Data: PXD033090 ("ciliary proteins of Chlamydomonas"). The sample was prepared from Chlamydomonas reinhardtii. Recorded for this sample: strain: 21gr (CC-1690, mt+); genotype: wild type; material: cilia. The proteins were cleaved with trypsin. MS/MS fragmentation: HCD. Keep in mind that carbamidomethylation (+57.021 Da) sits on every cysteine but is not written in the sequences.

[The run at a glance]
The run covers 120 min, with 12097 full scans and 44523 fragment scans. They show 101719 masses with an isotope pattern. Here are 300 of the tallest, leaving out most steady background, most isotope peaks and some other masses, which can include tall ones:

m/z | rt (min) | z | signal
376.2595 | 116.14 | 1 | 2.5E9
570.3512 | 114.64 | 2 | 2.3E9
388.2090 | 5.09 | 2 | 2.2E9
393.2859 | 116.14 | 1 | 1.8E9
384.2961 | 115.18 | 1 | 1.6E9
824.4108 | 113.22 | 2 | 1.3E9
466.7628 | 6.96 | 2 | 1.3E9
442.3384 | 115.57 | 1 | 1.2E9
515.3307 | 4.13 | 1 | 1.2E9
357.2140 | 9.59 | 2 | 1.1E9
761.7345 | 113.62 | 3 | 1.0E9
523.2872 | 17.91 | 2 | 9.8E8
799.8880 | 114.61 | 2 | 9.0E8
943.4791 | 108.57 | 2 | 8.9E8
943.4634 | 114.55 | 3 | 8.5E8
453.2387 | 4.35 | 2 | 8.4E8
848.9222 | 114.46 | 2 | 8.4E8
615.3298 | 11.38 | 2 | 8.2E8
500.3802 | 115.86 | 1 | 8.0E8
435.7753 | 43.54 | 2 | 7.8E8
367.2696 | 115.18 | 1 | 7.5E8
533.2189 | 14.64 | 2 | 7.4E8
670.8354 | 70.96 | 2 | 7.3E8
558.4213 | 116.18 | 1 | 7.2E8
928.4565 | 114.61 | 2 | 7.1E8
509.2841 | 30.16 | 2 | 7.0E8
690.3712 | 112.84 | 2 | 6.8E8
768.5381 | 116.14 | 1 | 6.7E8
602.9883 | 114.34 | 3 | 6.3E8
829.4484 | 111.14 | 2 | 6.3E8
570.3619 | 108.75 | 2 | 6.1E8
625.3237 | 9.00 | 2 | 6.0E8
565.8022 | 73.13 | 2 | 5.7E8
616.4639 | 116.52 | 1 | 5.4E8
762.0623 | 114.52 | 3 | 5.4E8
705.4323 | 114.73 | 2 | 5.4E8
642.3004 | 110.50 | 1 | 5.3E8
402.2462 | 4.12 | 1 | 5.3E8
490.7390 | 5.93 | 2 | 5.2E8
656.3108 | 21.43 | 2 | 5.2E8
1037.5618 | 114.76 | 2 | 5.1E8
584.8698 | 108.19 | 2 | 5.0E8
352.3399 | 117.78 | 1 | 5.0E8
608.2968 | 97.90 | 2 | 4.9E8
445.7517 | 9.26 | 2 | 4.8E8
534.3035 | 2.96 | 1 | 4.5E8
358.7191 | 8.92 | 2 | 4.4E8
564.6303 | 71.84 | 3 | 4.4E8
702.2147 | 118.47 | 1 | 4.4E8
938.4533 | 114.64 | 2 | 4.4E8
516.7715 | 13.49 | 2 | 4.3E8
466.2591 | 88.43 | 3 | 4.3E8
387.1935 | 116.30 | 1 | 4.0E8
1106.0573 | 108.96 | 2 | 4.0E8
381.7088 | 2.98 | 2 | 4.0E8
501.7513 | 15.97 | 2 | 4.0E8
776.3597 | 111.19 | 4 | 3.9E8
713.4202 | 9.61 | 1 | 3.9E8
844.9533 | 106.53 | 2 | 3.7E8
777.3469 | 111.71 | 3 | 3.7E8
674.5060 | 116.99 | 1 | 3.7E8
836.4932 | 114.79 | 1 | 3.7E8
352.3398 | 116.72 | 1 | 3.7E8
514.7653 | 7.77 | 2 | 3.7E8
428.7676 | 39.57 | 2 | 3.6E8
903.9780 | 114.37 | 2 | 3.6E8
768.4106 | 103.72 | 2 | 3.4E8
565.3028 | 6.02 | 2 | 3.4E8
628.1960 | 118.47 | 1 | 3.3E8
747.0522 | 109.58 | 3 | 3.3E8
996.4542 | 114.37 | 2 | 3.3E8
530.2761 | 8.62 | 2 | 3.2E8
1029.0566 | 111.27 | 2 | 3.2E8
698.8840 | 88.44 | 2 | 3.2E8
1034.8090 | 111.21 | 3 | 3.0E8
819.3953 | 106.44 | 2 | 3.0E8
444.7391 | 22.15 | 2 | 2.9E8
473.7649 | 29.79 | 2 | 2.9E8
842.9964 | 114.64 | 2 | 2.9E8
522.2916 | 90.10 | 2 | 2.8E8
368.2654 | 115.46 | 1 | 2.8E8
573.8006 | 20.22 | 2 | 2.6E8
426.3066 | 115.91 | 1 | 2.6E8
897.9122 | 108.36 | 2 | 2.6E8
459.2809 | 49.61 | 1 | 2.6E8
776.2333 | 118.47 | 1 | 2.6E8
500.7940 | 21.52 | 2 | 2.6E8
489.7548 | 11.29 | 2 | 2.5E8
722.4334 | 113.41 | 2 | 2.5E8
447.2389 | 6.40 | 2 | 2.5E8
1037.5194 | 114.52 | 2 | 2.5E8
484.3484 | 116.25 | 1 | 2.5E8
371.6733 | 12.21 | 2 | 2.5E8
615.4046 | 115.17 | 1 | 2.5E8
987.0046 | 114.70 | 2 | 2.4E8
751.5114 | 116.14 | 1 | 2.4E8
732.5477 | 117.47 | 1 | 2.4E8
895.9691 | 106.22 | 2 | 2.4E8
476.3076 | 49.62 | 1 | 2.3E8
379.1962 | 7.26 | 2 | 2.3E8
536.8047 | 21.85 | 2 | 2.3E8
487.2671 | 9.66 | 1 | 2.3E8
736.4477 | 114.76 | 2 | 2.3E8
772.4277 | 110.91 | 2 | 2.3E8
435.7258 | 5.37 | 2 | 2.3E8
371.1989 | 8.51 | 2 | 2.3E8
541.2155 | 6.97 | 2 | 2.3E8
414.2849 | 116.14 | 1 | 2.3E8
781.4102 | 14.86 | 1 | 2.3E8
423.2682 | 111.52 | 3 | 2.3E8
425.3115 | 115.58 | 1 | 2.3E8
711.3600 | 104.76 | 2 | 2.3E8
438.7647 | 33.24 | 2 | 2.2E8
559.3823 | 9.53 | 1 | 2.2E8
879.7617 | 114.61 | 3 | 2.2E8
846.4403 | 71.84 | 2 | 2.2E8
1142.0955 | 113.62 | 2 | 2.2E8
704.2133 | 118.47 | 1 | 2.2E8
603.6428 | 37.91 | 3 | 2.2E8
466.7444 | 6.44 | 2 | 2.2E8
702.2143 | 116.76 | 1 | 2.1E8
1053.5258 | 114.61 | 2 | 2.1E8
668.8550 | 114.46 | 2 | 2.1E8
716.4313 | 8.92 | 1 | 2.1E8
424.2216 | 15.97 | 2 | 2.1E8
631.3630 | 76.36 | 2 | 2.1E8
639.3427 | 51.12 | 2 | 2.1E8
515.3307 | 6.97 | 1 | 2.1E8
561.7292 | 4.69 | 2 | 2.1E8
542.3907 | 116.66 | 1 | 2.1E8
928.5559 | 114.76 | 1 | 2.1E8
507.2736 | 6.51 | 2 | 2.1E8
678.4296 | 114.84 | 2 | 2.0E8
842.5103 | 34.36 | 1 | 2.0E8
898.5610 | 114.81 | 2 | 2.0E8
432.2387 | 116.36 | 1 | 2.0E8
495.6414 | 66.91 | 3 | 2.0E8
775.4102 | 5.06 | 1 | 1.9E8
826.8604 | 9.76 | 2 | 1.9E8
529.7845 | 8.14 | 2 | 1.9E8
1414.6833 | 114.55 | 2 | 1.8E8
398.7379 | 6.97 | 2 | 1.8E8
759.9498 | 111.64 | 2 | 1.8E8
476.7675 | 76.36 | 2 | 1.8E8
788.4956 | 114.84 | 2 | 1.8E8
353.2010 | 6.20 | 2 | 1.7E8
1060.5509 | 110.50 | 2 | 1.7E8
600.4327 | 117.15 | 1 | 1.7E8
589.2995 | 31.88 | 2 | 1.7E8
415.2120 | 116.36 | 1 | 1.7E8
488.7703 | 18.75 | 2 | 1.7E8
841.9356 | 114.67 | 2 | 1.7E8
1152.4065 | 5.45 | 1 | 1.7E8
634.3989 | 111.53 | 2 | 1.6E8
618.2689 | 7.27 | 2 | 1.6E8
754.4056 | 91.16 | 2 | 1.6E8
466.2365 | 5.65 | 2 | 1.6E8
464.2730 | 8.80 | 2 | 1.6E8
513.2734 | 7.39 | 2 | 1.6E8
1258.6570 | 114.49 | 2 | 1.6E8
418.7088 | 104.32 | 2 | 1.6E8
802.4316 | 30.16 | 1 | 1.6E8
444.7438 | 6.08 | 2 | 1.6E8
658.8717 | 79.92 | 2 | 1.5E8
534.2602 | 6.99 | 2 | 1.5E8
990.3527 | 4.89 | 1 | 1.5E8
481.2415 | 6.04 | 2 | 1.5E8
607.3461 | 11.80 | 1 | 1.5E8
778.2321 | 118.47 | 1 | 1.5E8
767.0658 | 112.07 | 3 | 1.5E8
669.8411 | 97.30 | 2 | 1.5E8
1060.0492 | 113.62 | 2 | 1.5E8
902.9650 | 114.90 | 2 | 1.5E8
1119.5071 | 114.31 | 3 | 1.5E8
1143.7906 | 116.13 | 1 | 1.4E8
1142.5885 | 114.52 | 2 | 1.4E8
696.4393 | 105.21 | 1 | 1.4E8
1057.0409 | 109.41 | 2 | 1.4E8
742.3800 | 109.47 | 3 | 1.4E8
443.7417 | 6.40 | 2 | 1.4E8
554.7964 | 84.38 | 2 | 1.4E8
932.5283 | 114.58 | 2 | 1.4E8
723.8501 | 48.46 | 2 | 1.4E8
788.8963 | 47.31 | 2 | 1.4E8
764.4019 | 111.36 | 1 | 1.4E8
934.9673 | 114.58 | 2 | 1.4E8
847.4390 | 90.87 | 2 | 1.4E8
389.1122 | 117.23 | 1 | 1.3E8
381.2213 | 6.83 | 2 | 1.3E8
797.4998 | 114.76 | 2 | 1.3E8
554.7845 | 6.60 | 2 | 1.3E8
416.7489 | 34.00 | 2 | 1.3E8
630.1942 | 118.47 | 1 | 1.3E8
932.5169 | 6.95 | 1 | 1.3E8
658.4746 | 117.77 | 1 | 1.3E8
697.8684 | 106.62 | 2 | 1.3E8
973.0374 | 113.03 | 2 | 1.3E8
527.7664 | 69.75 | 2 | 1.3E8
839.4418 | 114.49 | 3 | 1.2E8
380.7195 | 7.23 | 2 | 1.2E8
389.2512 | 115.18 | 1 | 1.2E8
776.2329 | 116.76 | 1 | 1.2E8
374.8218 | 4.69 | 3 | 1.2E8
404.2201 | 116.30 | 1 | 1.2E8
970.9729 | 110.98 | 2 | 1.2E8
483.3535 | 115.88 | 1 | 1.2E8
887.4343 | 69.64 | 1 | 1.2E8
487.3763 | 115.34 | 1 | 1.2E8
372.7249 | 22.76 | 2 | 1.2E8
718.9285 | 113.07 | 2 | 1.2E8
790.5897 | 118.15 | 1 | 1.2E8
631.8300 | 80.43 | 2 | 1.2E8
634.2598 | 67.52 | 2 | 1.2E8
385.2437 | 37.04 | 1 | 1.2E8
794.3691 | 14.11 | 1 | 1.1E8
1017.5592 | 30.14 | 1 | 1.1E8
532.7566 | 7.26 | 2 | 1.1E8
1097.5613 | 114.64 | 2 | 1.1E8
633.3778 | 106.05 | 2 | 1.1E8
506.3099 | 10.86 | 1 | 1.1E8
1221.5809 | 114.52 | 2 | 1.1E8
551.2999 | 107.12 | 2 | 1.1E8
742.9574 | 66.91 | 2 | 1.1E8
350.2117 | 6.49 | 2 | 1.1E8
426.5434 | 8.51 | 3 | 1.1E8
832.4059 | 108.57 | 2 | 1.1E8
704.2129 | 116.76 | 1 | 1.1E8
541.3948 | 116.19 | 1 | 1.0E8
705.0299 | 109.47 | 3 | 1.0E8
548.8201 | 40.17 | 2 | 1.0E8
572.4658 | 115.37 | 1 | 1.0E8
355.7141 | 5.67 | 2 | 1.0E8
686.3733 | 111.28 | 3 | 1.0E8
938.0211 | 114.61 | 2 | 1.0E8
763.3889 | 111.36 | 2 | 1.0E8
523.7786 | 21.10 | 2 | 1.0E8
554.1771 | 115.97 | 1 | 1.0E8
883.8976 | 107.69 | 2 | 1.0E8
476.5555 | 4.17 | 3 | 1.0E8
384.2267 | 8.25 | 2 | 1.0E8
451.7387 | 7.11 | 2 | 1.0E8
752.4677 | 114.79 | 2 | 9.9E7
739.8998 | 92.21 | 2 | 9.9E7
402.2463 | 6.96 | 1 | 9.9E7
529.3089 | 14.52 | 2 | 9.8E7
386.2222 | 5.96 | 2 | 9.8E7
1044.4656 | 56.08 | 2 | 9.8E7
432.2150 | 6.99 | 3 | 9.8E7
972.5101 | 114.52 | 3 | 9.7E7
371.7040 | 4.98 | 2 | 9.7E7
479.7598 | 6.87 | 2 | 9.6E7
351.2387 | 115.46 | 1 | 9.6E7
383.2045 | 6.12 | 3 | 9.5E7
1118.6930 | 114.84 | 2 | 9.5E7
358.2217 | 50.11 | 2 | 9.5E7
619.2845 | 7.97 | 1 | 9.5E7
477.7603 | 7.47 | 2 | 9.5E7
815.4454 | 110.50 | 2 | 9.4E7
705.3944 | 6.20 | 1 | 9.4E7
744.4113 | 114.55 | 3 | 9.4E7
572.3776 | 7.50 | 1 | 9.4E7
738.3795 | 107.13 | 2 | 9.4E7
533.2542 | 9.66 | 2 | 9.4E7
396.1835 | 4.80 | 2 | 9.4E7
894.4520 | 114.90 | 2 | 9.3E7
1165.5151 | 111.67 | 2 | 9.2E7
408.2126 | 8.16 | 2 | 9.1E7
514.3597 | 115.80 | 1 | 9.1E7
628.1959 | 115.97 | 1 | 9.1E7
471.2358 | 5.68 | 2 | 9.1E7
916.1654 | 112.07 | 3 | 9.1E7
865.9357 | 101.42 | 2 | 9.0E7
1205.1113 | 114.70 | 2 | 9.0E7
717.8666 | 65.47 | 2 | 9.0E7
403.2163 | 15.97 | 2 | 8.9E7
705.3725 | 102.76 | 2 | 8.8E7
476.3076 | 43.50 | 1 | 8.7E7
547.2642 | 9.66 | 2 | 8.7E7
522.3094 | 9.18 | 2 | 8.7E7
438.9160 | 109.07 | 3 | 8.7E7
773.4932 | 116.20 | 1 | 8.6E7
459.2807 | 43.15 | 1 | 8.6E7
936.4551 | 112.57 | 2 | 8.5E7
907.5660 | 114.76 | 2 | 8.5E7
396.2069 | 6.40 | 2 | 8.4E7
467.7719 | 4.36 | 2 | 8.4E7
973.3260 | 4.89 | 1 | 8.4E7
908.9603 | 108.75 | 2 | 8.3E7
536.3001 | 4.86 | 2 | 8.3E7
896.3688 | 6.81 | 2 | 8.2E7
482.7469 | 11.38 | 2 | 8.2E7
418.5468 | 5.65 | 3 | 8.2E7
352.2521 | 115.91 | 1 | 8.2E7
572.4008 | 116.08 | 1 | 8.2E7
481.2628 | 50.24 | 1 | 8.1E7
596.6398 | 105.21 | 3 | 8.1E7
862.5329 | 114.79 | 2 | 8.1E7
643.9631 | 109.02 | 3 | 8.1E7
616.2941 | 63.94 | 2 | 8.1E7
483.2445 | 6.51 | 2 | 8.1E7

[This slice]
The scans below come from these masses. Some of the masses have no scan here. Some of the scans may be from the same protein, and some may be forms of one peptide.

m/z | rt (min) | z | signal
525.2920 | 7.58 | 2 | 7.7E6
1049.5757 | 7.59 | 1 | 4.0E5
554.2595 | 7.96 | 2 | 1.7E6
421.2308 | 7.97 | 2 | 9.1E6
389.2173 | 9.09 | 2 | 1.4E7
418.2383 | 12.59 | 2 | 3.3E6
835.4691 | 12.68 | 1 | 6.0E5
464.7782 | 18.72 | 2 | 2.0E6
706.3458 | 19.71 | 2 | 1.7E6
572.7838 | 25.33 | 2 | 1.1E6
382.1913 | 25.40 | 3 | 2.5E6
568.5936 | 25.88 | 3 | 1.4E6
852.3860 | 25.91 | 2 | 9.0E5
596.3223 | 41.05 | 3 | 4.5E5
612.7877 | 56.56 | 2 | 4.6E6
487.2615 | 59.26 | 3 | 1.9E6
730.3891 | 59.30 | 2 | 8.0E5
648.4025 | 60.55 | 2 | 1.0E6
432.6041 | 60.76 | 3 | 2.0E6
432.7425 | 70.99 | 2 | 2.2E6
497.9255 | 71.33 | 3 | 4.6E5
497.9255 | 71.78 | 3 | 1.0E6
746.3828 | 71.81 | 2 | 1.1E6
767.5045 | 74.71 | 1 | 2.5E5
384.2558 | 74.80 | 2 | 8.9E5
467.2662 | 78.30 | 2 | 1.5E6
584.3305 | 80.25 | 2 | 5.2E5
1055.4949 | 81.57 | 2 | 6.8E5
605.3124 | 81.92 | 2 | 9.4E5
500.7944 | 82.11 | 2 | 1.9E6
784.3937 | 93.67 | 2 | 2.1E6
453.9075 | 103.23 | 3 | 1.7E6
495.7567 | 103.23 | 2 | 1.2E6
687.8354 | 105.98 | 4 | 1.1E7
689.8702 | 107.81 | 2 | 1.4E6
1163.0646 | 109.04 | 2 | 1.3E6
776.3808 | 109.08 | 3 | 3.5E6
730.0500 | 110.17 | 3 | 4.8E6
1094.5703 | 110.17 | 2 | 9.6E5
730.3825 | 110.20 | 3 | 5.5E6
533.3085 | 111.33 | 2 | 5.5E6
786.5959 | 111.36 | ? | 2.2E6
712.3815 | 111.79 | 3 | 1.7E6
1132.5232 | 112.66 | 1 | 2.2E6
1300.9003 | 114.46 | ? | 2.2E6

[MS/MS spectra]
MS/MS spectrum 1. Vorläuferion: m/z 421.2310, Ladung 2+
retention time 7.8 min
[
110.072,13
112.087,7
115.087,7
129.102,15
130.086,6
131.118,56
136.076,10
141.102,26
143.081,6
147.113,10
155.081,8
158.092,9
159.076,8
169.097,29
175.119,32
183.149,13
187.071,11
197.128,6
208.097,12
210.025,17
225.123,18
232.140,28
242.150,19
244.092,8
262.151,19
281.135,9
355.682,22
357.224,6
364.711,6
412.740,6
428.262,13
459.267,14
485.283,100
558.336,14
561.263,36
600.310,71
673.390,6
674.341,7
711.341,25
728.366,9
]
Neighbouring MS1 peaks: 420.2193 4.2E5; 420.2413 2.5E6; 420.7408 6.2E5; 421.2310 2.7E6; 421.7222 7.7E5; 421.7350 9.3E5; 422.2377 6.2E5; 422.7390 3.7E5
Potential peptides:
1) LQDGPVGR, probability 99%
Fragment assignments:
R-NH3 immonium	112.087
internal GP	155.081
y1-NH3+	158.092
y1+	175.119
internal PV	197.128
b2-NH3+	225.123
y2+	232.140
b2+	242.150
internal QD	244.092
y7-H2O++	355.682
y4+	428.262
y5+	485.283
y6+	600.310
y7-NH3+	711.341
y7+	728.366

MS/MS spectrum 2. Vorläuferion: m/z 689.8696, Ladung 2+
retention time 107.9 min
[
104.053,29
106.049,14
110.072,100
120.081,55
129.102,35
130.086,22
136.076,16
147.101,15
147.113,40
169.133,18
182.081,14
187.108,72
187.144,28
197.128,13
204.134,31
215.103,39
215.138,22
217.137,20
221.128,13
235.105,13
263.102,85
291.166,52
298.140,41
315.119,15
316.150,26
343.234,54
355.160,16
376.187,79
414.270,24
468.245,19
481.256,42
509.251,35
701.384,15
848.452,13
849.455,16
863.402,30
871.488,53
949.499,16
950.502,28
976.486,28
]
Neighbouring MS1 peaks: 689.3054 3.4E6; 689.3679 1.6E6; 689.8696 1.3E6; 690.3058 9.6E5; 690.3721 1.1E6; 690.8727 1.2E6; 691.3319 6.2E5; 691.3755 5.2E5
Potential peptides:
1) DVTLTFSAEAPVK as its M+1 isotope, probability 99%
Fragment assignments:
F immonium	120.081
y1-H2O+	129.102
y1-NH3+	130.086
y1+	147.113
a2+	187.108
b2+	215.103
b3-H2O+	298.140
b3+	316.150
y3+	343.234
y4+	414.270
y7+	701.384
y8+	848.452
y8+ iso1	849.455
y9+	949.499
y9+ iso1	950.502

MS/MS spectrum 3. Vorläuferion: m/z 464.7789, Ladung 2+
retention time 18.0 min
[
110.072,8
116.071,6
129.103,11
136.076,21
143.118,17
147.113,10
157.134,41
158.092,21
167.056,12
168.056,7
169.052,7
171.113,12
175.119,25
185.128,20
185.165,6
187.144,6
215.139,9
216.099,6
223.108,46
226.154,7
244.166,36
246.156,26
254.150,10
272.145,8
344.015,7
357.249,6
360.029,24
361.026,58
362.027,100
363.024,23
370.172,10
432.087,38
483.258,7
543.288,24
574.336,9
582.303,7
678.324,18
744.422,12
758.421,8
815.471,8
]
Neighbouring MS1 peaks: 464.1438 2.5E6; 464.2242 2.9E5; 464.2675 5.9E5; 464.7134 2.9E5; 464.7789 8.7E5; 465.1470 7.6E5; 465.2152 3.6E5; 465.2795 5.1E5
Potential peptides:
1) LANTATLPK, probability 99%
Fragment assignments:
y1-H2O+	129.103
y1+	147.113
a2+	157.134
b2+	185.128
y2-H2O+	226.154
y2+	244.166
y3+	357.249
y7+	744.422

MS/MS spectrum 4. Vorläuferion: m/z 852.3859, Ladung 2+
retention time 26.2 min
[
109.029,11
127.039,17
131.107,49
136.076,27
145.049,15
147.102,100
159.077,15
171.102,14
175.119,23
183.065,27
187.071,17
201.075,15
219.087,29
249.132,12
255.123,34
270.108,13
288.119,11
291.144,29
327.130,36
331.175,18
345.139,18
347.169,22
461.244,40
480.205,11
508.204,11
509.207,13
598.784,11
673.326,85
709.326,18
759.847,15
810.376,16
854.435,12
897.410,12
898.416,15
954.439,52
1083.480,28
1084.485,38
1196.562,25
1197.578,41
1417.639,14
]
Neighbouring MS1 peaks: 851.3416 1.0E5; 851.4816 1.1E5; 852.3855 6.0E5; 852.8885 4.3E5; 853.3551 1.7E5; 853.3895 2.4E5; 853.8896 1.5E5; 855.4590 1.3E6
Potential peptides:
1) DATGYLEGSHPDNTAR, probability 99%
Fragment assignments:
Y immonium	136.076
a2+	159.077
y1+	175.119
b2+	187.071
b3-H2O+	270.108
b3+	288.119
b4-H2O+	327.130
b4+	345.139
y4+	461.244
a5+	480.205
b5+	508.204
y11++	598.784
y6+	673.326
y7+	810.376
y8+	897.410
y9+	954.439
y10+	1083.480
y10+ iso1	1084.485
y11+	1196.562

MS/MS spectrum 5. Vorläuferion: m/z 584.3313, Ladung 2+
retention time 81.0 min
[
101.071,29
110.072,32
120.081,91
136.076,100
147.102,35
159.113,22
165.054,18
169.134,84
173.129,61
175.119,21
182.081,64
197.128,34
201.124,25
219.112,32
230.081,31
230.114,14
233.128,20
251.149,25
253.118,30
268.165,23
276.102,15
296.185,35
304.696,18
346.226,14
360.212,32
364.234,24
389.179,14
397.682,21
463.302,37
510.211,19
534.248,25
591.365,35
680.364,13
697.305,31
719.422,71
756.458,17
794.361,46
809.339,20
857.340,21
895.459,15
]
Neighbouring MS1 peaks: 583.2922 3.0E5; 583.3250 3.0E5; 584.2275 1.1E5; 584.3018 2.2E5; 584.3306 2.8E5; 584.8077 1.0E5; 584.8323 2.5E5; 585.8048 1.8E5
Potential peptides:
1) HLLVQQPVAY, probability 99%
Fragment assignments:
Q immonium	101.071
H immonium	110.072
Y immonium	136.076
y1+	182.081
b2+	251.149
y2+	253.118
internal PVA	268.165
b5++	296.185
b3-H2O+	346.226
b6++	360.212
b3+	364.234
b4+	463.302
b5+	591.365
b6+	719.422

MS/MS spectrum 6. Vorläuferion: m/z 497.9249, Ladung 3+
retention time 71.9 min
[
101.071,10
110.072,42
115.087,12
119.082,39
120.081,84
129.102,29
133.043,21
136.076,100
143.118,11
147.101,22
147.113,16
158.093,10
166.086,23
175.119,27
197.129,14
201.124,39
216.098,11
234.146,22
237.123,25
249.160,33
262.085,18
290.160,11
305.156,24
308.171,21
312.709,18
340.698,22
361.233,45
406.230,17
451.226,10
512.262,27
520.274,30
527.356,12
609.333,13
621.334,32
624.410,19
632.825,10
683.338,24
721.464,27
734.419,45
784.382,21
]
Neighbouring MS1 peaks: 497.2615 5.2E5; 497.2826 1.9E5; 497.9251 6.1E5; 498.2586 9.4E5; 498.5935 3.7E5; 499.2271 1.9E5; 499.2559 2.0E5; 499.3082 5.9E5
Potential peptides:
1) GIHFGPVTYNTASK, probability 99%
Fragment assignments:
H immonium	110.072
F immonium	120.081
y1-H2O+	129.102
Y immonium	136.076
a2+	143.118
y1+	147.113
internal PV	197.129
internal VT	201.124
internal NT	216.098
y2+	234.146
b3-H2O+	290.160
b6++	305.156
b3+	308.171
y4+	406.230
b5+	512.262
y5+	520.274
y6+	683.338
y7+	784.382

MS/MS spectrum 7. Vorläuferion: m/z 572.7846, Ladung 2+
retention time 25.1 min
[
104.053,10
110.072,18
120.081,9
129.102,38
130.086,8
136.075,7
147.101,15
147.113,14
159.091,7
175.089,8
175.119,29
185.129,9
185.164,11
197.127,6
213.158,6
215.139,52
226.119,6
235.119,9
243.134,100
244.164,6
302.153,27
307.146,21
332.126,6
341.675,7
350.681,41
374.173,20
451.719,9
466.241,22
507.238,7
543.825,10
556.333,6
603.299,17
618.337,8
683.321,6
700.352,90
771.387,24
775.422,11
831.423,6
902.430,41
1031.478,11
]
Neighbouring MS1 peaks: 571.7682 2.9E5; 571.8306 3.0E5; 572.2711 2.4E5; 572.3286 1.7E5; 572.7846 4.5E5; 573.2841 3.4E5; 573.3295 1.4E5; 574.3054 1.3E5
Potential peptides:
1) IEMAPHGSFR, probability 99%
Fragment assignments:
M immonium	104.053
H immonium	110.072
F immonium	120.081
y1+	175.119
a2+	215.139
internal PH	235.119
b2+	243.134
y5++	302.153
internal EMA	332.126
y6-H2O++	341.675
y6++	350.681
b3+	374.173
y8++	451.719
y4+	466.241
y9-H2O++	507.238
y5+	603.299
y6-NH3+	683.321
y6+	700.352
y7+	771.387
y8+	902.430
y9+	1031.478

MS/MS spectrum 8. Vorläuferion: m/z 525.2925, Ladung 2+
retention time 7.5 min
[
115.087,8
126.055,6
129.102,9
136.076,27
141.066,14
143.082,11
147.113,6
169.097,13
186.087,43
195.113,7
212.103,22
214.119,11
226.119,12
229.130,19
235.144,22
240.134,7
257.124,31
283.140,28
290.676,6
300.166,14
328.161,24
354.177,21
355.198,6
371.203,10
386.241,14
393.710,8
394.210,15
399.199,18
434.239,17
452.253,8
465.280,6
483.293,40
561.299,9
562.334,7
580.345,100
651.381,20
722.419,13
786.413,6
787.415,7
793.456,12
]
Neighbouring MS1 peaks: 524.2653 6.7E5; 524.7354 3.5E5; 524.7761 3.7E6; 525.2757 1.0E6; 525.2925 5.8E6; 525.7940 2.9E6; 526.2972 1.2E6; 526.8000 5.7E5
Potential peptides:
1) GGAAAAAPPPAAK, probability 99%
Fragment assignments:
internal AA-CO	115.087
y1-H2O+	129.102
internal AA	143.082
y1+	147.113
internal AP	169.097
b3+	186.087
internal PP	195.113
internal AAA	214.119
a4+	229.130
internal AAP	240.134
b4+	257.124
y6++	290.676
a5+	300.166
b5+	328.161
a6+	371.203
y4+	386.241
b6+	399.199
internal PPPAA	434.239
y5+	483.293
y6+	580.345
y7+	651.381
y8+	722.419
y9+	793.456

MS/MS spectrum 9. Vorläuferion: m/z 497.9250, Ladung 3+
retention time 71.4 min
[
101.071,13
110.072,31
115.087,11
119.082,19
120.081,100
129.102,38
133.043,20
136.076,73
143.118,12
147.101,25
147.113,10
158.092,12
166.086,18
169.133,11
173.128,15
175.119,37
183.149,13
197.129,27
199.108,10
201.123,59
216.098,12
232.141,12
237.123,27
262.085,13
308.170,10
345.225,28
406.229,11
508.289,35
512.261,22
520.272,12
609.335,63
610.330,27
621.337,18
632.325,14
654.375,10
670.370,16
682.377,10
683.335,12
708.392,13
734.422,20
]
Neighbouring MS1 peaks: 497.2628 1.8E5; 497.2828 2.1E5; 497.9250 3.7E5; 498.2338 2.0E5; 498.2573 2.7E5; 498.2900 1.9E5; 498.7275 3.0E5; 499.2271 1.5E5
Same precursor as scan 6. Shared peaks include scan 6's b3+, b5+, y1+, y4+, y5+ and y6+.
Potential peptides:
1) GIHFGPVTYNTASK, probability 98%
Fragment assignments:
H immonium	110.072
F immonium	120.081
y1-H2O+	129.102
Y immonium	136.076
a2+	143.118
y1+	147.113
b3+	308.170
y4+	406.229
b5+	512.261
y5+	520.272
y6+	683.335

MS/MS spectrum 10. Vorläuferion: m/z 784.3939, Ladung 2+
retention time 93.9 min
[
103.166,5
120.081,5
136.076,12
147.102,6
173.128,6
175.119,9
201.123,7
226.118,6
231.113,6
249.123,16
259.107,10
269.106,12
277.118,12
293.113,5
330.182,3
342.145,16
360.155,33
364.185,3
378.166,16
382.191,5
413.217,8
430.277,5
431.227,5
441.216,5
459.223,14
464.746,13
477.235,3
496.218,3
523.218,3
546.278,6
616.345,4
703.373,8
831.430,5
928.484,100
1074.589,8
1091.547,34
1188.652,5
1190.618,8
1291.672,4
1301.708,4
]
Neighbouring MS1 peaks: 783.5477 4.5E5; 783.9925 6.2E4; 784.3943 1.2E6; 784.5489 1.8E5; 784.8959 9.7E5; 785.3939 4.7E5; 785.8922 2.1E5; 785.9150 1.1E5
Potential peptides:
1) EFTVYPQSGELAAR, probability 99%
Fragment assignments:
F immonium	120.081
Y immonium	136.076
internal TV-CO	173.128
y1+	175.119
internal TV	201.123
internal PQ	226.118
a2+	249.123
b2-H2O+	259.107
b2+	277.118
b3-H2O+	360.155
internal TVY	364.185
b3+	378.166
y4+	430.277
b4-H2O+	459.223
y9++	464.746
b4+	477.235
y10++	546.278
y6+	616.345
y7+	703.373
y8+	831.430
y9+	928.484
y10+	1091.547
y11+	1190.618
y12+	1291.672

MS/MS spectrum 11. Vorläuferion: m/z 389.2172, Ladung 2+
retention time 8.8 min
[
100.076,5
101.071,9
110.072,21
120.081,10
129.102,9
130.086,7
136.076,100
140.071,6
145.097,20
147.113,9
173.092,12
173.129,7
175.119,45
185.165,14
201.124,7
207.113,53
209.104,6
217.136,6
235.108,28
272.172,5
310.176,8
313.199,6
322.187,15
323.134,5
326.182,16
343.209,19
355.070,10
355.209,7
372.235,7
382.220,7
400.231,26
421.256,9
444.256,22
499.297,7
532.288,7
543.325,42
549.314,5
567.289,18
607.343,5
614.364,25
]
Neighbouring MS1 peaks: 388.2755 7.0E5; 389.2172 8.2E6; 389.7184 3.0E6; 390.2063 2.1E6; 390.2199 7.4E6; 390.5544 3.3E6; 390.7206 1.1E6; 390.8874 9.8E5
Potential peptides:
1) YAVTPAR, probability 98%
Fragment assignments:
Y immonium	136.076
internal VT-CO	173.129
y1+	175.119
internal VT	201.124
a2+	207.113
b2+	235.108
y3-NH3+	326.182
y3+	343.209
y4+	444.256
y5+	543.325
y6+	614.364

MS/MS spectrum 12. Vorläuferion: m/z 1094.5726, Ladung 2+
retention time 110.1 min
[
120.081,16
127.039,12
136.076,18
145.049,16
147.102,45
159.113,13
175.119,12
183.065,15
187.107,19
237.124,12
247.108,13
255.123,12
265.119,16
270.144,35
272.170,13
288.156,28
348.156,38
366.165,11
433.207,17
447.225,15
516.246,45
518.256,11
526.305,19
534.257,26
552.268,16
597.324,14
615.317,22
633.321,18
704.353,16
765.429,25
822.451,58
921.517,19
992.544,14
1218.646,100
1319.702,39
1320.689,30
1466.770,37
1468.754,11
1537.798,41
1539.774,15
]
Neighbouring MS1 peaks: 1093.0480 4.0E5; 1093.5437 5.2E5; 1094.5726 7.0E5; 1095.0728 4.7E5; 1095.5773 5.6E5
Potential peptides:
1) SVTYTVAFTPEAVGPAAHELK, probability 99%
Fragment assignments:
F immonium	120.081
Y immonium	136.076
a2+	159.113
b2+	187.107
internal TY-CO	237.124
internal TY-H2O	247.108
internal TY	265.119
b3-H2O+	270.144
b3+	288.156
internal TYT-H2O	348.156
internal TYT	366.165
b4-H2O+	433.207
y4+	526.305
b5-H2O+	534.257
b5+	552.268
b6-H2O+	633.321
b7-H2O+	704.353
y7+	765.429
y8+	822.451
y9+	921.517
y10+	992.544
y12+	1218.646
y13+	1319.702
y14+	1466.770
y15+	1537.798

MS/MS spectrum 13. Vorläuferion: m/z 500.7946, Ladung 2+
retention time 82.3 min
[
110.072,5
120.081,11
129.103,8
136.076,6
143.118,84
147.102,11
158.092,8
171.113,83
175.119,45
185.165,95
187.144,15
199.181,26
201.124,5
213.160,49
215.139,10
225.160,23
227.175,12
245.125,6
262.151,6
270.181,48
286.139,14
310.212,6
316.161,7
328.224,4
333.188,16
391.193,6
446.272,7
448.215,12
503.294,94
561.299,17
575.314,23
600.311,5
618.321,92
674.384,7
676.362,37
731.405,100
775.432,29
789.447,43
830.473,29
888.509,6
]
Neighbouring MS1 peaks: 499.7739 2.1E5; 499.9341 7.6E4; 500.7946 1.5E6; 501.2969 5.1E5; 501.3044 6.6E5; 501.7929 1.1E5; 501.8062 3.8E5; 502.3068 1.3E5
Potential peptides:
1) GLVLDGLASR, probability 99%
Fragment assignments:
a2+	143.118
y1-NH3+	158.092
b2+	171.113
y1+	175.119
internal LV-CO	185.165
internal LV	213.160
y2-NH3+	245.125
y2+	262.151
b3+	270.181
internal LDG	286.139
y3-NH3+	316.161
y3+	333.188
y4+	446.272
y5+	503.294
y6-H2O+	600.311
y6+	618.321
y7+	731.405
y8+	830.473
Looks chimeric with: LLTLLSGER, 2+, precursor 501.31. Ions: b2+ 227.175, b3+ 328.224, y4+ 448.215, y5+ 561.299, y6+ 674.384, y7+ 775.432, y8+ 888.509

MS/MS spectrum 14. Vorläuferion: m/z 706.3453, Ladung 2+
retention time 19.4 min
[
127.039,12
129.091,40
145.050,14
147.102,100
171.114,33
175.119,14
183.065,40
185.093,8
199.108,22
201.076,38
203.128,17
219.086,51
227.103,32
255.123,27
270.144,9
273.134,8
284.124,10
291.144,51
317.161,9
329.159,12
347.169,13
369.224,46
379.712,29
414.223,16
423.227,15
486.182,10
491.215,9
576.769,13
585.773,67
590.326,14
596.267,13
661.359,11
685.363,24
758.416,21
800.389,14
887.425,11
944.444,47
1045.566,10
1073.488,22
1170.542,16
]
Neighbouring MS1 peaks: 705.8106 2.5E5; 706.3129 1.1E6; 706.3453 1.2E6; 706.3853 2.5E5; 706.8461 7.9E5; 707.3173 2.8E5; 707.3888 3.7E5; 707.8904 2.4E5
Potential peptides:
1) LGAPEGSDGSATPPR, probability 99%
Fragment assignments:
b2+	171.114
y1+	175.119
internal ATP	270.144
internal PEG	284.124
y3+	369.224
internal PEGSD	486.182
y12-H2O++	576.769
y12++	585.773
y7+	685.363
y8+	800.389
y9+	887.425
y10+	944.444
y11+	1073.488
y12+	1170.542

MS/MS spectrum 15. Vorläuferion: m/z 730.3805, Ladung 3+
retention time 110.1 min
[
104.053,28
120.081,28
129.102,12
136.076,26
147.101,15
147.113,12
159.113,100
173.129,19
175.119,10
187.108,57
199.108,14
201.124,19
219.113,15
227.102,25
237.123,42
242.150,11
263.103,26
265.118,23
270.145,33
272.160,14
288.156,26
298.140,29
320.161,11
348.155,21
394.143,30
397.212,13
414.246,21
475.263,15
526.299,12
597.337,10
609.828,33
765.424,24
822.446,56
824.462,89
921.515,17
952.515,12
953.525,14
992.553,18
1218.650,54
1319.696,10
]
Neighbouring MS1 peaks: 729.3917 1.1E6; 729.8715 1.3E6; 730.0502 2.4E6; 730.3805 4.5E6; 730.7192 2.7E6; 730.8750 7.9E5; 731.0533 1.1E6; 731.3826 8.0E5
Potential peptides:
1) SVTYTVAFTPEAVGPAAHELK as its M+1 isotope, probability 99%
Fragment assignments:
F immonium	120.081
y1-H2O+	129.102
Y immonium	136.076
y1+	147.113
a2+	159.113
internal VT-CO	173.129
b2+	187.108
internal TP	199.108
internal VT	201.124
internal AF	219.113
internal PE	227.102
internal TY-CO	237.123
internal TY	265.118
b3-H2O+	270.145
internal TVA	272.160
b3+	288.156
internal PEA	298.140
internal AFT	320.161
y4+	526.299
y5+	597.337
y12++	609.828
y7+	765.424
y8+	822.446
y9+	921.515
y10+	992.553
y12+	1218.650
y13+	1319.696

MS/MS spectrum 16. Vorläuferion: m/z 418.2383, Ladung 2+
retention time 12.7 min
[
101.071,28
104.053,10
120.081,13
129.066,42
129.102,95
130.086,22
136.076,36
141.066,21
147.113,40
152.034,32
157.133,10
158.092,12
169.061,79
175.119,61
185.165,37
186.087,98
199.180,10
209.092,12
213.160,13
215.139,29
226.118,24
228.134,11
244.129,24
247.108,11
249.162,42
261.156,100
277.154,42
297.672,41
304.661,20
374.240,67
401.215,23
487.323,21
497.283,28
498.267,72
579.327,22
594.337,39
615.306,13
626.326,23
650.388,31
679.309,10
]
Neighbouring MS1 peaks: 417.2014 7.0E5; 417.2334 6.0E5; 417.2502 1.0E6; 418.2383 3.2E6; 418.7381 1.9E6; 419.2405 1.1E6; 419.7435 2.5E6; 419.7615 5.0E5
Potential peptides:
1) GQYIINK, probability 98%
Fragment assignments:
Q immonium	101.071
y1-H2O+	129.102
y1-NH3+	130.086
Y immonium	136.076
y1+	147.113
a2+	158.092
b2-NH3+	169.061
b2+	186.087
y2-NH3+	244.129
y2+	261.156
y3+	374.240
y4+	487.323
y5+	650.388

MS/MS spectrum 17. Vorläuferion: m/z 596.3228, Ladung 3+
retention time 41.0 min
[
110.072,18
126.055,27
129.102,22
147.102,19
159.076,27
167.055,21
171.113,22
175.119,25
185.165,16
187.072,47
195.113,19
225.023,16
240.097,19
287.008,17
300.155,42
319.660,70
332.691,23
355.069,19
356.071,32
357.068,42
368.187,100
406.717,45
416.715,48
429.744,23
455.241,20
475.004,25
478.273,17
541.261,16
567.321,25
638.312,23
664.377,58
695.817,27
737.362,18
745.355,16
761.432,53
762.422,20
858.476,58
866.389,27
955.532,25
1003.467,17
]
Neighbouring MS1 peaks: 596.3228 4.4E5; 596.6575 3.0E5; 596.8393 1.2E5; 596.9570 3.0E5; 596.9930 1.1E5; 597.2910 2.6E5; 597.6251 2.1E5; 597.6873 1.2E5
Potential peptides:
1) GKEEPPPPPPPPPPPTR, probability 99%
Fragment assignments:
y1+	175.119
internal PP	195.113
b6++	319.660
y6++	332.691
b7++	368.187
b8++	416.715
y8++	429.744
y9++	478.273
b5+	541.261
y5+	567.321
b6+	638.312
y6+	664.377
y7+	761.432
y8+	858.476
y9+	955.532

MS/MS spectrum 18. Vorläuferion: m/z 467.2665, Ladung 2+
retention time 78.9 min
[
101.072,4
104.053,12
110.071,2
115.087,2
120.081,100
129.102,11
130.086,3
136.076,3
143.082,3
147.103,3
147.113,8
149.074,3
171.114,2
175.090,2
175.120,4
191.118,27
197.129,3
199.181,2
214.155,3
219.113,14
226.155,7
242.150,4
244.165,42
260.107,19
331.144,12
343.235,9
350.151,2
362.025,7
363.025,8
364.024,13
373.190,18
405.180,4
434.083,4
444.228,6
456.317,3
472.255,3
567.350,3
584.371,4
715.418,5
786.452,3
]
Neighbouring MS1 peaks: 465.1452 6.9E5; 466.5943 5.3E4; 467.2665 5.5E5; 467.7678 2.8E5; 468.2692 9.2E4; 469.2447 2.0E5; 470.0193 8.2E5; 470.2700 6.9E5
Potential peptides:
1) FAMQIVPK, probability 99%
Fragment assignments:
Q immonium	101.072
M immonium	104.053
F immonium	120.081
y1-H2O+	129.102
y1-NH3+	130.086
y1+	147.113
a2+	191.118
internal VP	197.129
internal QI-CO	214.155
b2+	219.113
y2-H2O+	226.155
internal QI	242.150
y2+	244.165
internal MQ	260.107
internal AMQ	331.144
y3+	343.235
b3+	350.151
internal MQI	373.190
internal AMQI	444.228
y4+	456.317
internal MQIV	472.255
y5-NH3+	567.350
y5+	584.371
y6+	715.418
y7+	786.452

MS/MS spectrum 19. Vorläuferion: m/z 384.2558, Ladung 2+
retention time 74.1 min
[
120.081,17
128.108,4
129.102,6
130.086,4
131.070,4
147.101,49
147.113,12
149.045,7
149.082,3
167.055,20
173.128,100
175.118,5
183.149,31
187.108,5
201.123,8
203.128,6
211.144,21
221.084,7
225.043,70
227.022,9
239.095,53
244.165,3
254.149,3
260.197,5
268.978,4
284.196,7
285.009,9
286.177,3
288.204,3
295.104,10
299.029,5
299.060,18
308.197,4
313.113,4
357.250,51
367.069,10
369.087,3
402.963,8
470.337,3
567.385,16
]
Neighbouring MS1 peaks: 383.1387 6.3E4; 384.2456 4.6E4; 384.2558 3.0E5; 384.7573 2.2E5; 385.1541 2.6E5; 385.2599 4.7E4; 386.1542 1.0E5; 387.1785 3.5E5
Potential peptides:
1) SIPLPIK, probability 98%
Fragment assignments:
y1-H2O+	129.102
y1-NH3+	130.086
y1+	147.113
a2+	173.128
b2+	201.123
y2+	260.197
y5++	284.196
internal PLP	308.197
y3+	357.250
y4+	470.337
y5+	567.385

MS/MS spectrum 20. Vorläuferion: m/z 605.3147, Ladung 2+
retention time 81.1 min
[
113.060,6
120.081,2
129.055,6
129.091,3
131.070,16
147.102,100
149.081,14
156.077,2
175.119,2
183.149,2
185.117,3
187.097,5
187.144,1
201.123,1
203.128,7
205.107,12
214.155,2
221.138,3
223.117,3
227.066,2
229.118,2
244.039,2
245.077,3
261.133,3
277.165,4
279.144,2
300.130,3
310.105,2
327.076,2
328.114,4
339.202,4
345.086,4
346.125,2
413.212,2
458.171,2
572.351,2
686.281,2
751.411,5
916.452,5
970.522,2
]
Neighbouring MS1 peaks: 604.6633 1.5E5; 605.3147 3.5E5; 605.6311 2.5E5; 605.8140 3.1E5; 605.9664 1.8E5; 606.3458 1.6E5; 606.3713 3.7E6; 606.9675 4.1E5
Potential peptides:
1) EDTIPIQISGH, probability 80%
Fragment assignments:
y1+	156.077
b2-H2O+	227.066
b2+	245.077
y3+	300.130
b3-H2O+	328.114
b3+	346.125
y4+	413.212
y7+	751.411

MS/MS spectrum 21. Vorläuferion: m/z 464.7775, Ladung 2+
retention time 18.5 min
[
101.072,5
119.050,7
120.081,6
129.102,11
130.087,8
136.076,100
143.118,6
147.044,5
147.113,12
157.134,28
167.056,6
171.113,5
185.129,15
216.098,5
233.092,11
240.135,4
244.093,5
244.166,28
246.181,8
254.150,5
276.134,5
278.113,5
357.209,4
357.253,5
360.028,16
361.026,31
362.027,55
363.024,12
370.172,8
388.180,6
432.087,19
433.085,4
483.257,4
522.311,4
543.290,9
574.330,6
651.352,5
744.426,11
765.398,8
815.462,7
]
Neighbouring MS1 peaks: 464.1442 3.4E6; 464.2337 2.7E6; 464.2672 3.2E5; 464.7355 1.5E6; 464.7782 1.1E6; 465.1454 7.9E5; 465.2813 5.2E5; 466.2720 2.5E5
Same precursor as scan 3. The peaks in common include that scan's b2+, y1+, y2+, y3+ and y7+.
Potential peptides:
1) LANTATLPK, probability 99%
Fragment assignments:
y1-H2O+	129.102
y1-NH3+	130.087
y1+	147.113
a2+	157.134
b2+	185.129
y2+	244.166
y3+	357.253
internal NTAT	388.180
y7+	744.426
y8+	815.462

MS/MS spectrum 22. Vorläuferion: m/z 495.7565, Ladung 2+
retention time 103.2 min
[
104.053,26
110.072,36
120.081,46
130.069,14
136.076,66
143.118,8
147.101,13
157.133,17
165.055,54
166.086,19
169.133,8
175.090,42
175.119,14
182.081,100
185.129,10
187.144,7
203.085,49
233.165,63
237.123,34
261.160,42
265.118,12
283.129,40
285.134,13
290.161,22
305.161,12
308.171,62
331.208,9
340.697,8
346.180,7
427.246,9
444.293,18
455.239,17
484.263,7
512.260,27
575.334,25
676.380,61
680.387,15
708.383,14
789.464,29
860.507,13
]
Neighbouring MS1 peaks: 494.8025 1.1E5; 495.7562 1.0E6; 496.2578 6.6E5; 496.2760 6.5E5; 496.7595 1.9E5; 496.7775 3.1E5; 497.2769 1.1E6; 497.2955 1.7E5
Relative to scan 6, this peptide measures about 501.25 Da lighter. Recurring here: scan 6's b3+, b5+ and b6++. Shifted by that mass: scan 6's y6+ to 182.081 (y1+ here), y7+ to 283.129 (y2+ here).
Potential peptides:
1) GIHFGPVTY, probability 99%
Fragment assignments:
H immonium	110.072
F immonium	120.081
Y immonium	136.076
a2+	143.118
y1+	182.081
y2-H2O+	265.118
y2+	283.129
internal HF	285.134
b3-H2O+	290.161
b6++	305.161
b3+	308.171
a4+	427.246
b4+	455.239
a5+	484.263
b5+	512.260
a7+	680.387
b7+	708.383

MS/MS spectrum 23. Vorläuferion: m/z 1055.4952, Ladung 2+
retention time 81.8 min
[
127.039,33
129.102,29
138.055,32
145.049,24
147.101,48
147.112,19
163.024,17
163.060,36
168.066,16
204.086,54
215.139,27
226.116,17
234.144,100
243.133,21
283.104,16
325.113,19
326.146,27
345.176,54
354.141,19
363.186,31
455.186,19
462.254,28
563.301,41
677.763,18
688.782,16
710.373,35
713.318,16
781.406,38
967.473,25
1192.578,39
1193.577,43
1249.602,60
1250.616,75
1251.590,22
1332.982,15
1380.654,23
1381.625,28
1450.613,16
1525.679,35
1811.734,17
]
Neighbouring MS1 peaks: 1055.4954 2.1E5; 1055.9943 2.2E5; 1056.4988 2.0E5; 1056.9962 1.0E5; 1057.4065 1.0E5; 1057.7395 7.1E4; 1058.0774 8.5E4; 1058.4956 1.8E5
Potential peptides:
1) LEGGGATGSMGPQGEAFTVESK, probability 99%
Fragment assignments:
y1-H2O+	129.102
y1+	147.112
a2+	215.139
internal PQ	226.116
y2+	234.144
b2+	243.133
y3-H2O+	345.176
y3+	363.186
y4+	462.254
y5+	563.301
y6+	710.373
y7+	781.406
y9+	967.473
y11+	1192.578
y11+ iso1	1193.577
y12+	1249.602
y13+	1380.654

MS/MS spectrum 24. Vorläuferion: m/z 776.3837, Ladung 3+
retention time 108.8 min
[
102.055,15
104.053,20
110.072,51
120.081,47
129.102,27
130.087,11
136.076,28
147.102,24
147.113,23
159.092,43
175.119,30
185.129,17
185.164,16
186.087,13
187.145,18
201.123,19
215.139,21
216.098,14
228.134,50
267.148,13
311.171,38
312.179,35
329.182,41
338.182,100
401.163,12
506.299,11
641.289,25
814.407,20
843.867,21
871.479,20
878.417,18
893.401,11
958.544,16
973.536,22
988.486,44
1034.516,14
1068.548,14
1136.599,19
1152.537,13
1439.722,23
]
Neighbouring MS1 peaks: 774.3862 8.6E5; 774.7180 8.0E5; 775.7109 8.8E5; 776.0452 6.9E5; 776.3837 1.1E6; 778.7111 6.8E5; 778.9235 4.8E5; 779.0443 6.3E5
Potential peptides:
1) LNTLVVTGTCDYPHISTDYR as its M+2 isotope, probability 90%
Fragment assignments:
H immonium	110.072
Y immonium	136.076
y1+	175.119
internal TL-CO	187.145
internal VT	201.123
internal TL	215.139
internal NT	216.098
b2+	228.134
b3-H2O+	311.171
b3+	329.182
y2+	338.182
y5+	641.289
y8+	988.486

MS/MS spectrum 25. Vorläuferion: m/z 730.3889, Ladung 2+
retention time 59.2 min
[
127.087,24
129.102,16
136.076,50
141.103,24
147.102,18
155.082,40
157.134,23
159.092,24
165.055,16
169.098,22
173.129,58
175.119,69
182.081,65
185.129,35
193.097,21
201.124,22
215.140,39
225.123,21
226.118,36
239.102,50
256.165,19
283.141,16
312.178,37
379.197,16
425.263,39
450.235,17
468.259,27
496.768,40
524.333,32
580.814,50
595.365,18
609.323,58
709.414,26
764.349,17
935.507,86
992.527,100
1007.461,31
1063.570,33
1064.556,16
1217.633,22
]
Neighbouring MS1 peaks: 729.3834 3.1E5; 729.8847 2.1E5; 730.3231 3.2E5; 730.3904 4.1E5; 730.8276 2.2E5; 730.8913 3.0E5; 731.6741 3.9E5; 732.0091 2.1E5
Potential peptides:
1) ELGPAGPENAVLHR, probability 99%
Fragment assignments:
internal GP-CO	127.087
internal PA-CO	141.103
internal GP	155.082
internal PA	169.098
y1+	175.119
a2+	215.140
b2-H2O+	225.123
internal GPA	226.118
internal GPAG	283.141
y2+	312.178
b4-H2O+	379.197
y3+	425.263
b5-H2O+	450.235
y8++	468.259
y9++	496.768
y4+	524.333
y11++	580.814
y5+	595.365
y12++	609.323
y6+	709.414
y8+	935.507
y9+	992.527
y10+	1063.570
y12+	1217.633

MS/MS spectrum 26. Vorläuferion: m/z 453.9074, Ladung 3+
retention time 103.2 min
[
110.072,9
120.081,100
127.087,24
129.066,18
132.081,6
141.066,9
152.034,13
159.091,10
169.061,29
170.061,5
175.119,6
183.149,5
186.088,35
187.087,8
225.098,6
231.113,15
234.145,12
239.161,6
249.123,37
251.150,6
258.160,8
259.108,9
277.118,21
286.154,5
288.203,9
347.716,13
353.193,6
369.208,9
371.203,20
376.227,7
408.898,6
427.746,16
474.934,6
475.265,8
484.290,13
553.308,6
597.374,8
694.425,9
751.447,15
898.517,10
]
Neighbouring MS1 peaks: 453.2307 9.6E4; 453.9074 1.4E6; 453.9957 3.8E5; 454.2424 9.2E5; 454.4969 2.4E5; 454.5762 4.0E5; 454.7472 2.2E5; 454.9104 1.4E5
Potential peptides:
1) GQFEFGPLLHSK, probability 99%
Fragment assignments:
H immonium	110.072
F immonium	120.081
b2-NH3+	169.061
b2+	186.088
internal HS	225.098
y2+	234.145
internal FE-CO	249.123
internal LH	251.150
internal FE-H2O	259.108
internal FE	277.118
y6++	347.716
y3-H2O+	353.193
y3+	371.203
y7++	376.227
y4+	484.290
y5+	597.374
y6+	694.425
y7+	751.447
y8+	898.517

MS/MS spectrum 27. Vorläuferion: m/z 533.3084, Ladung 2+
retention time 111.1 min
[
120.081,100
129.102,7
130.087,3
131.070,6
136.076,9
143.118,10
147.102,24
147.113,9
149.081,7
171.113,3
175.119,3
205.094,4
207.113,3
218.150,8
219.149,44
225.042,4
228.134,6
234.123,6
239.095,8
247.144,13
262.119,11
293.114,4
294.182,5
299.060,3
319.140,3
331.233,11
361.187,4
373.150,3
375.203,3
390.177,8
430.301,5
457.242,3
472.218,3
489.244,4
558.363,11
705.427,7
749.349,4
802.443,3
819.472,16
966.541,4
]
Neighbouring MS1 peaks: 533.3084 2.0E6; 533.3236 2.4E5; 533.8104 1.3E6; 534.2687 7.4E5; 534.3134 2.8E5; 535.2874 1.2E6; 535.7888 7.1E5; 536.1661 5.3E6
Potential peptides:
1) VFNFGAVLAK, probability 99%
Fragment assignments:
F immonium	120.081
y1-H2O+	129.102
y1-NH3+	130.087
internal AV-CO	143.118
y1+	147.113
internal AV	171.113
y2+	218.150
a2+	219.149
internal GAV	228.134
internal FN-CO	234.123
b2+	247.144
internal FN	262.119
internal NFG	319.140
y3+	331.233
b3+	361.187
internal FGAV	375.203
internal NFGA	390.177
y4+	430.301
y6+	558.363
y7+	705.427
y8-NH3+	802.443
y8+	819.472
y9+	966.541

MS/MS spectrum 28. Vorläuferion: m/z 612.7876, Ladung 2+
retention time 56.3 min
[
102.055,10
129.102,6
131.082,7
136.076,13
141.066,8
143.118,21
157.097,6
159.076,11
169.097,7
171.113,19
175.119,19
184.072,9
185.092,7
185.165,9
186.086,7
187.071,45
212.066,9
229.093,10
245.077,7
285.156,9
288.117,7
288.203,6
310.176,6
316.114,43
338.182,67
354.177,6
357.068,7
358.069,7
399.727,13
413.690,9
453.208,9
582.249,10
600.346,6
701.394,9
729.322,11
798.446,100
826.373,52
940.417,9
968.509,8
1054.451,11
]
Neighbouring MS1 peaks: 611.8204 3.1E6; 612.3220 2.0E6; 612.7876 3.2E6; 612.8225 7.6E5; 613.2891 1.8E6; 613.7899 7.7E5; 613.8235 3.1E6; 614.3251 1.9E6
Potential peptides:
1) VANNPFEDYR, probability 99%
Fragment assignments:
E immonium	102.055
Y immonium	136.076
a2+	143.118
b2+	171.113
y1+	175.119
internal AN	186.086
internal NN	229.093
internal ED	245.077
b3+	285.156
y2+	338.182
y6++	413.690
y3+	453.208
y4+	582.249
y5+	729.322
y6+	826.373
y7+	940.417
y8+	1054.451

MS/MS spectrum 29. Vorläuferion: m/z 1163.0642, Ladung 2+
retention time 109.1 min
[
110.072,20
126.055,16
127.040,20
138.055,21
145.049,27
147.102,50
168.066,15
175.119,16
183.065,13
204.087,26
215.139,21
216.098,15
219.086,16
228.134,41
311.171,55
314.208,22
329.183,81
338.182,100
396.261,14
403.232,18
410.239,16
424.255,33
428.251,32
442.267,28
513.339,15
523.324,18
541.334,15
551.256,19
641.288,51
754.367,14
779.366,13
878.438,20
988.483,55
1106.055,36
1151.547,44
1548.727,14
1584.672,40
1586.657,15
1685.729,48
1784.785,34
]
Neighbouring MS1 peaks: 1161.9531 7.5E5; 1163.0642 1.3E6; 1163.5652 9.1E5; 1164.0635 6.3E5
Potential peptides:
1) LNTLVVTGTCDYPHISTDYR, probability 99%
Fragment assignments:
H immonium	110.072
y1+	175.119
internal TL	215.139
internal NT	216.098
b2+	228.134
b3-H2O+	311.171
internal TLV	314.208
b3+	329.183
y2+	338.182
b4-H2O+	424.255
internal NTLV	428.251
b4+	442.267
a5+	513.339
b5-H2O+	523.324
b5+	541.334
y5+	641.288
y6+	754.367
y8+	988.483
y9+	1151.547
y13+	1584.672
y14+	1685.729
y15+	1784.785

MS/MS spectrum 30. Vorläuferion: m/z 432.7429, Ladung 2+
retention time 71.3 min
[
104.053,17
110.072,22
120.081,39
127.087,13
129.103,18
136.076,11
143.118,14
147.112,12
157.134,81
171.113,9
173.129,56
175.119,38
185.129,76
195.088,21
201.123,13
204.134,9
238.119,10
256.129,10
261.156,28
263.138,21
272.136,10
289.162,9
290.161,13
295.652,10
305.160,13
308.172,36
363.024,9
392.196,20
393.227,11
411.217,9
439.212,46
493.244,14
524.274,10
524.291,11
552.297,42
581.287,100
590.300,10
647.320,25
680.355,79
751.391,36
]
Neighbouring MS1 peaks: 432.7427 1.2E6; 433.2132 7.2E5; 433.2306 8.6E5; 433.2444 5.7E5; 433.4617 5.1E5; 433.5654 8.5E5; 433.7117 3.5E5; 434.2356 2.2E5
Potential peptides:
1) LAVGMAFR, probability 99%
Fragment assignments:
M immonium	104.053
F immonium	120.081
internal AV-CO	143.118
a2+	157.134
internal AV	171.113
y1+	175.119
b2+	185.129
y2-NH3+	305.160
y3+	393.227
y5+	581.287
y6+	680.355
y7+	751.391

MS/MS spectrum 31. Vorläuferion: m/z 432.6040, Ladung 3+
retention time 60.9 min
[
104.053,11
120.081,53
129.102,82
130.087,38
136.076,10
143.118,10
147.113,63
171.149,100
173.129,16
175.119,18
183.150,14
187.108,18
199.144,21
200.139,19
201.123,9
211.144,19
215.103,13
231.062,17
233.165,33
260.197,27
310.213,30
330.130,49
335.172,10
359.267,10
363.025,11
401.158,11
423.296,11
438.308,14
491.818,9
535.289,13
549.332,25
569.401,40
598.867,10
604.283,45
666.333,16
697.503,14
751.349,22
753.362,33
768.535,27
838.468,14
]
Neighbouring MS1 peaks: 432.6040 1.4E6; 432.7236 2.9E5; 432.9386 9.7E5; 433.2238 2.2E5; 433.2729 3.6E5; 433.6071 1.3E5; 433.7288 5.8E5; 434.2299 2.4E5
Potential peptides:
1) VVDDVAKPIVIK, probability 99%
Fragment assignments:
y1-H2O+	129.102
y1-NH3+	130.087
y1+	147.113
a2+	171.149
b2+	199.144
y2+	260.197
internal PIV	310.213
internal VDD	330.130
y3+	359.267
internal PIVI	423.296
internal KPIV	438.308
y9++	491.818
y10++	549.332
y5+	569.401
y11++	598.867
y6+	697.503
y7+	768.535

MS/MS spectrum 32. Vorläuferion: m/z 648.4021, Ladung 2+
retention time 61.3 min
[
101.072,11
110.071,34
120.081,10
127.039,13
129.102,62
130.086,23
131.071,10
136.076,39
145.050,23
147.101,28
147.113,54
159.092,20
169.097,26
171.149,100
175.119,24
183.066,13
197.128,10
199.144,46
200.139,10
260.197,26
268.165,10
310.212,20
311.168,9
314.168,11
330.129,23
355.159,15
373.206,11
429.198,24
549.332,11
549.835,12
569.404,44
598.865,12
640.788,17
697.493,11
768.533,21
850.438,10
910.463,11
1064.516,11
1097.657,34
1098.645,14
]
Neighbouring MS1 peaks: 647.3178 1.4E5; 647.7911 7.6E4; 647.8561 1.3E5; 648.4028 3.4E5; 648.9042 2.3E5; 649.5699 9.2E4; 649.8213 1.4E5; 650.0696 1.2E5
The same neutral mass as scan 31, in a different charge state and at about the same time. The peaks in common include scan 31's b2+, y1+, y2+, y5+, y6+, y7+, y10++ and y11++.
Potential peptides:
1) VVDDVAKPIVIK, probability 99%
Fragment assignments:
y1-H2O+	129.102
y1-NH3+	130.086
y1+	147.113
a2+	171.149
b2+	199.144
internal AK	200.139
y2+	260.197
internal PIV	310.212
b3+	314.168
internal VDD	330.129
b4+	429.198
y10++	549.332
y10++ iso1	549.835
y5+	569.404
y11++	598.865
y6+	697.493
y7+	768.533
y10+	1097.657

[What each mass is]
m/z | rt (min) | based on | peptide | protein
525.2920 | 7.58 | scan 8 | GGAAAAAPPPAAK | Uncharacterized protein (A0A2K3E6E5)
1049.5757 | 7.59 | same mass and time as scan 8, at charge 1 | GGAAAAAPPPAAK | Uncharacterized protein (A0A2K3E6E5)
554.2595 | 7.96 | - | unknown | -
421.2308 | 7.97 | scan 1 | LQDGPVGR | Uncharacterized protein (A0A2K3E6E5)
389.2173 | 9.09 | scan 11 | YAVTPAR | Uncharacterized protein (A0A2K3E6E5)
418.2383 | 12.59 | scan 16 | GQYIINK | Uncharacterized protein (A0A2K3E6E5)
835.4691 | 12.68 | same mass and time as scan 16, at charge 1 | GQYIINK | Uncharacterized protein (A0A2K3E6E5)
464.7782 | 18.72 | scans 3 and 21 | LANTATLPK | Uncharacterized protein (A0A2K3E6E5)
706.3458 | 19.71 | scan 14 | LGAPEGSDGSATPPR | Uncharacterized protein (A0A2K3E6E5)
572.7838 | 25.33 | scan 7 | IEMAPHGSFR | Uncharacterized protein (A0A2K3E6E5)
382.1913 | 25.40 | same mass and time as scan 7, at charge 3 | IEMAPHGSFR | Uncharacterized protein (A0A2K3E6E5)
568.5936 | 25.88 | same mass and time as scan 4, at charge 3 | DATGYLEGSHPDNTAR | Uncharacterized protein (A0A2K3E6E5)
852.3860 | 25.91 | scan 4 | DATGYLEGSHPDNTAR | Uncharacterized protein (A0A2K3E6E5)
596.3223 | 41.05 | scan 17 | GKEEPPPPPPPPPPPTR | Uncharacterized protein (A0A2K3E6E5)
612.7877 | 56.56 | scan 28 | VANNPFEDYR | Uncharacterized protein (A0A2K3E6E5)
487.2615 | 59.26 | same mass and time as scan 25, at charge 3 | ELGPAGPENAVLHR | Uncharacterized protein (A0A2K3E6E5)
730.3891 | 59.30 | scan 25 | ELGPAGPENAVLHR | Uncharacterized protein (A0A2K3E6E5)
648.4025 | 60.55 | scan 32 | VVDDVAKPIVIK | Uncharacterized protein (A0A2K3E6E5)
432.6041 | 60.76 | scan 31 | VVDDVAKPIVIK | Uncharacterized protein (A0A2K3E6E5)
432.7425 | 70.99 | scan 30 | LAVGMAFR | Uncharacterized protein (A0A2K3E6E5)
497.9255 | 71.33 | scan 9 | GIHFGPVTYNTASK | Uncharacterized protein (A0A2K3E6E5)
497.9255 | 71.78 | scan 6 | GIHFGPVTYNTASK | Uncharacterized protein (A0A2K3E6E5)
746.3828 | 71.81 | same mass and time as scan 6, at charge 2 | GIHFGPVTYNTASK | Uncharacterized protein (A0A2K3E6E5)
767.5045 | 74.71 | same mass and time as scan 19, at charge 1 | SIPLPIK | Uncharacterized protein (A0A2K3E6E5)
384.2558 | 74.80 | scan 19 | SIPLPIK | Uncharacterized protein (A0A2K3E6E5)
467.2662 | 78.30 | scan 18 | FAMQIVPK | Uncharacterized protein (A0A2K3E6E5)
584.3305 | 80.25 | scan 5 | HLLVQQPVAY | Uncharacterized protein (A0A2K3E6E5)
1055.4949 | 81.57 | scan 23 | LEGGGATGSMGPQGEAFTVESK | Uncharacterized protein (A0A2K3E6E5)
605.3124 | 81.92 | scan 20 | EDTIPIQISGH (uncertain) | Uncharacterized protein (A0A2K3E6E5), if the peptide is right
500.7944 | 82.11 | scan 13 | GLVLDGLASR | Uncharacterized protein (A0A2K3E6E5)
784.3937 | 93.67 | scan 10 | EFTVYPQSGELAAR | Uncharacterized protein (A0A2K3E6E5)
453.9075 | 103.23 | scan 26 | GQFEFGPLLHSK | Uncharacterized protein (A0A2K3E6E5)
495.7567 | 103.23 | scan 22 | GIHFGPVTY | Uncharacterized protein (A0A2K3E6E5)
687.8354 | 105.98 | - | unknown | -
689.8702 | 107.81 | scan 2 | DVTLTFSAEAPVK as its M+1 isotope | Uncharacterized protein (A0A2K3E6E5)
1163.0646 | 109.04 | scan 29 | LNTLVVTGTCDYPHISTDYR | Uncharacterized protein (A0A2K3E6E5)
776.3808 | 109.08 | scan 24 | LNTLVVTGTCDYPHISTDYR as its M+2 isotope | Uncharacterized protein (A0A2K3E6E5)
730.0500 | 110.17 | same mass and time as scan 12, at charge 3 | SVTYTVAFTPEAVGPAAHELK | Uncharacterized protein (A0A2K3E6E5)
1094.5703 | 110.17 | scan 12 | SVTYTVAFTPEAVGPAAHELK | Uncharacterized protein (A0A2K3E6E5)
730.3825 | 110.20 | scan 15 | SVTYTVAFTPEAVGPAAHELK as its M+1 isotope | Uncharacterized protein (A0A2K3E6E5)
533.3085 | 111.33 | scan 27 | VFNFGAVLAK | Uncharacterized protein (A0A2K3E6E5)
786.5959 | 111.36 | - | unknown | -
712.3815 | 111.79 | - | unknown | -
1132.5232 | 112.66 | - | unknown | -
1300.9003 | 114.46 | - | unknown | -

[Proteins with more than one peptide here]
- Scans 1, 2, 3, 4, 5, 6, 7, 8, 9, 10, 11, 12, 13, 14, 15, 16, 17, 18, 19, 21, 22, 23, 24, 25, 26, 27, 28, 29, 30, 31 and 32: 26 peptides of Uncharacterized protein (CHLRE_01g025400v5, A0A2K3E6E5). These scans cover residues 2144-2153, 2156-2165, 2377-2390, 2404-2411, 2433-2440, 2490-2506, 2550-2569, 2587-2621, 2816-2838, 2875-2881, 2908-2919, 3010-3030, 3071-3083, 3193-3217, 3387-3418, 3420-3440, 3443-3452, 3479-3486 and 3535-3547 of its 4929 residues. Scan 20 may belong here too.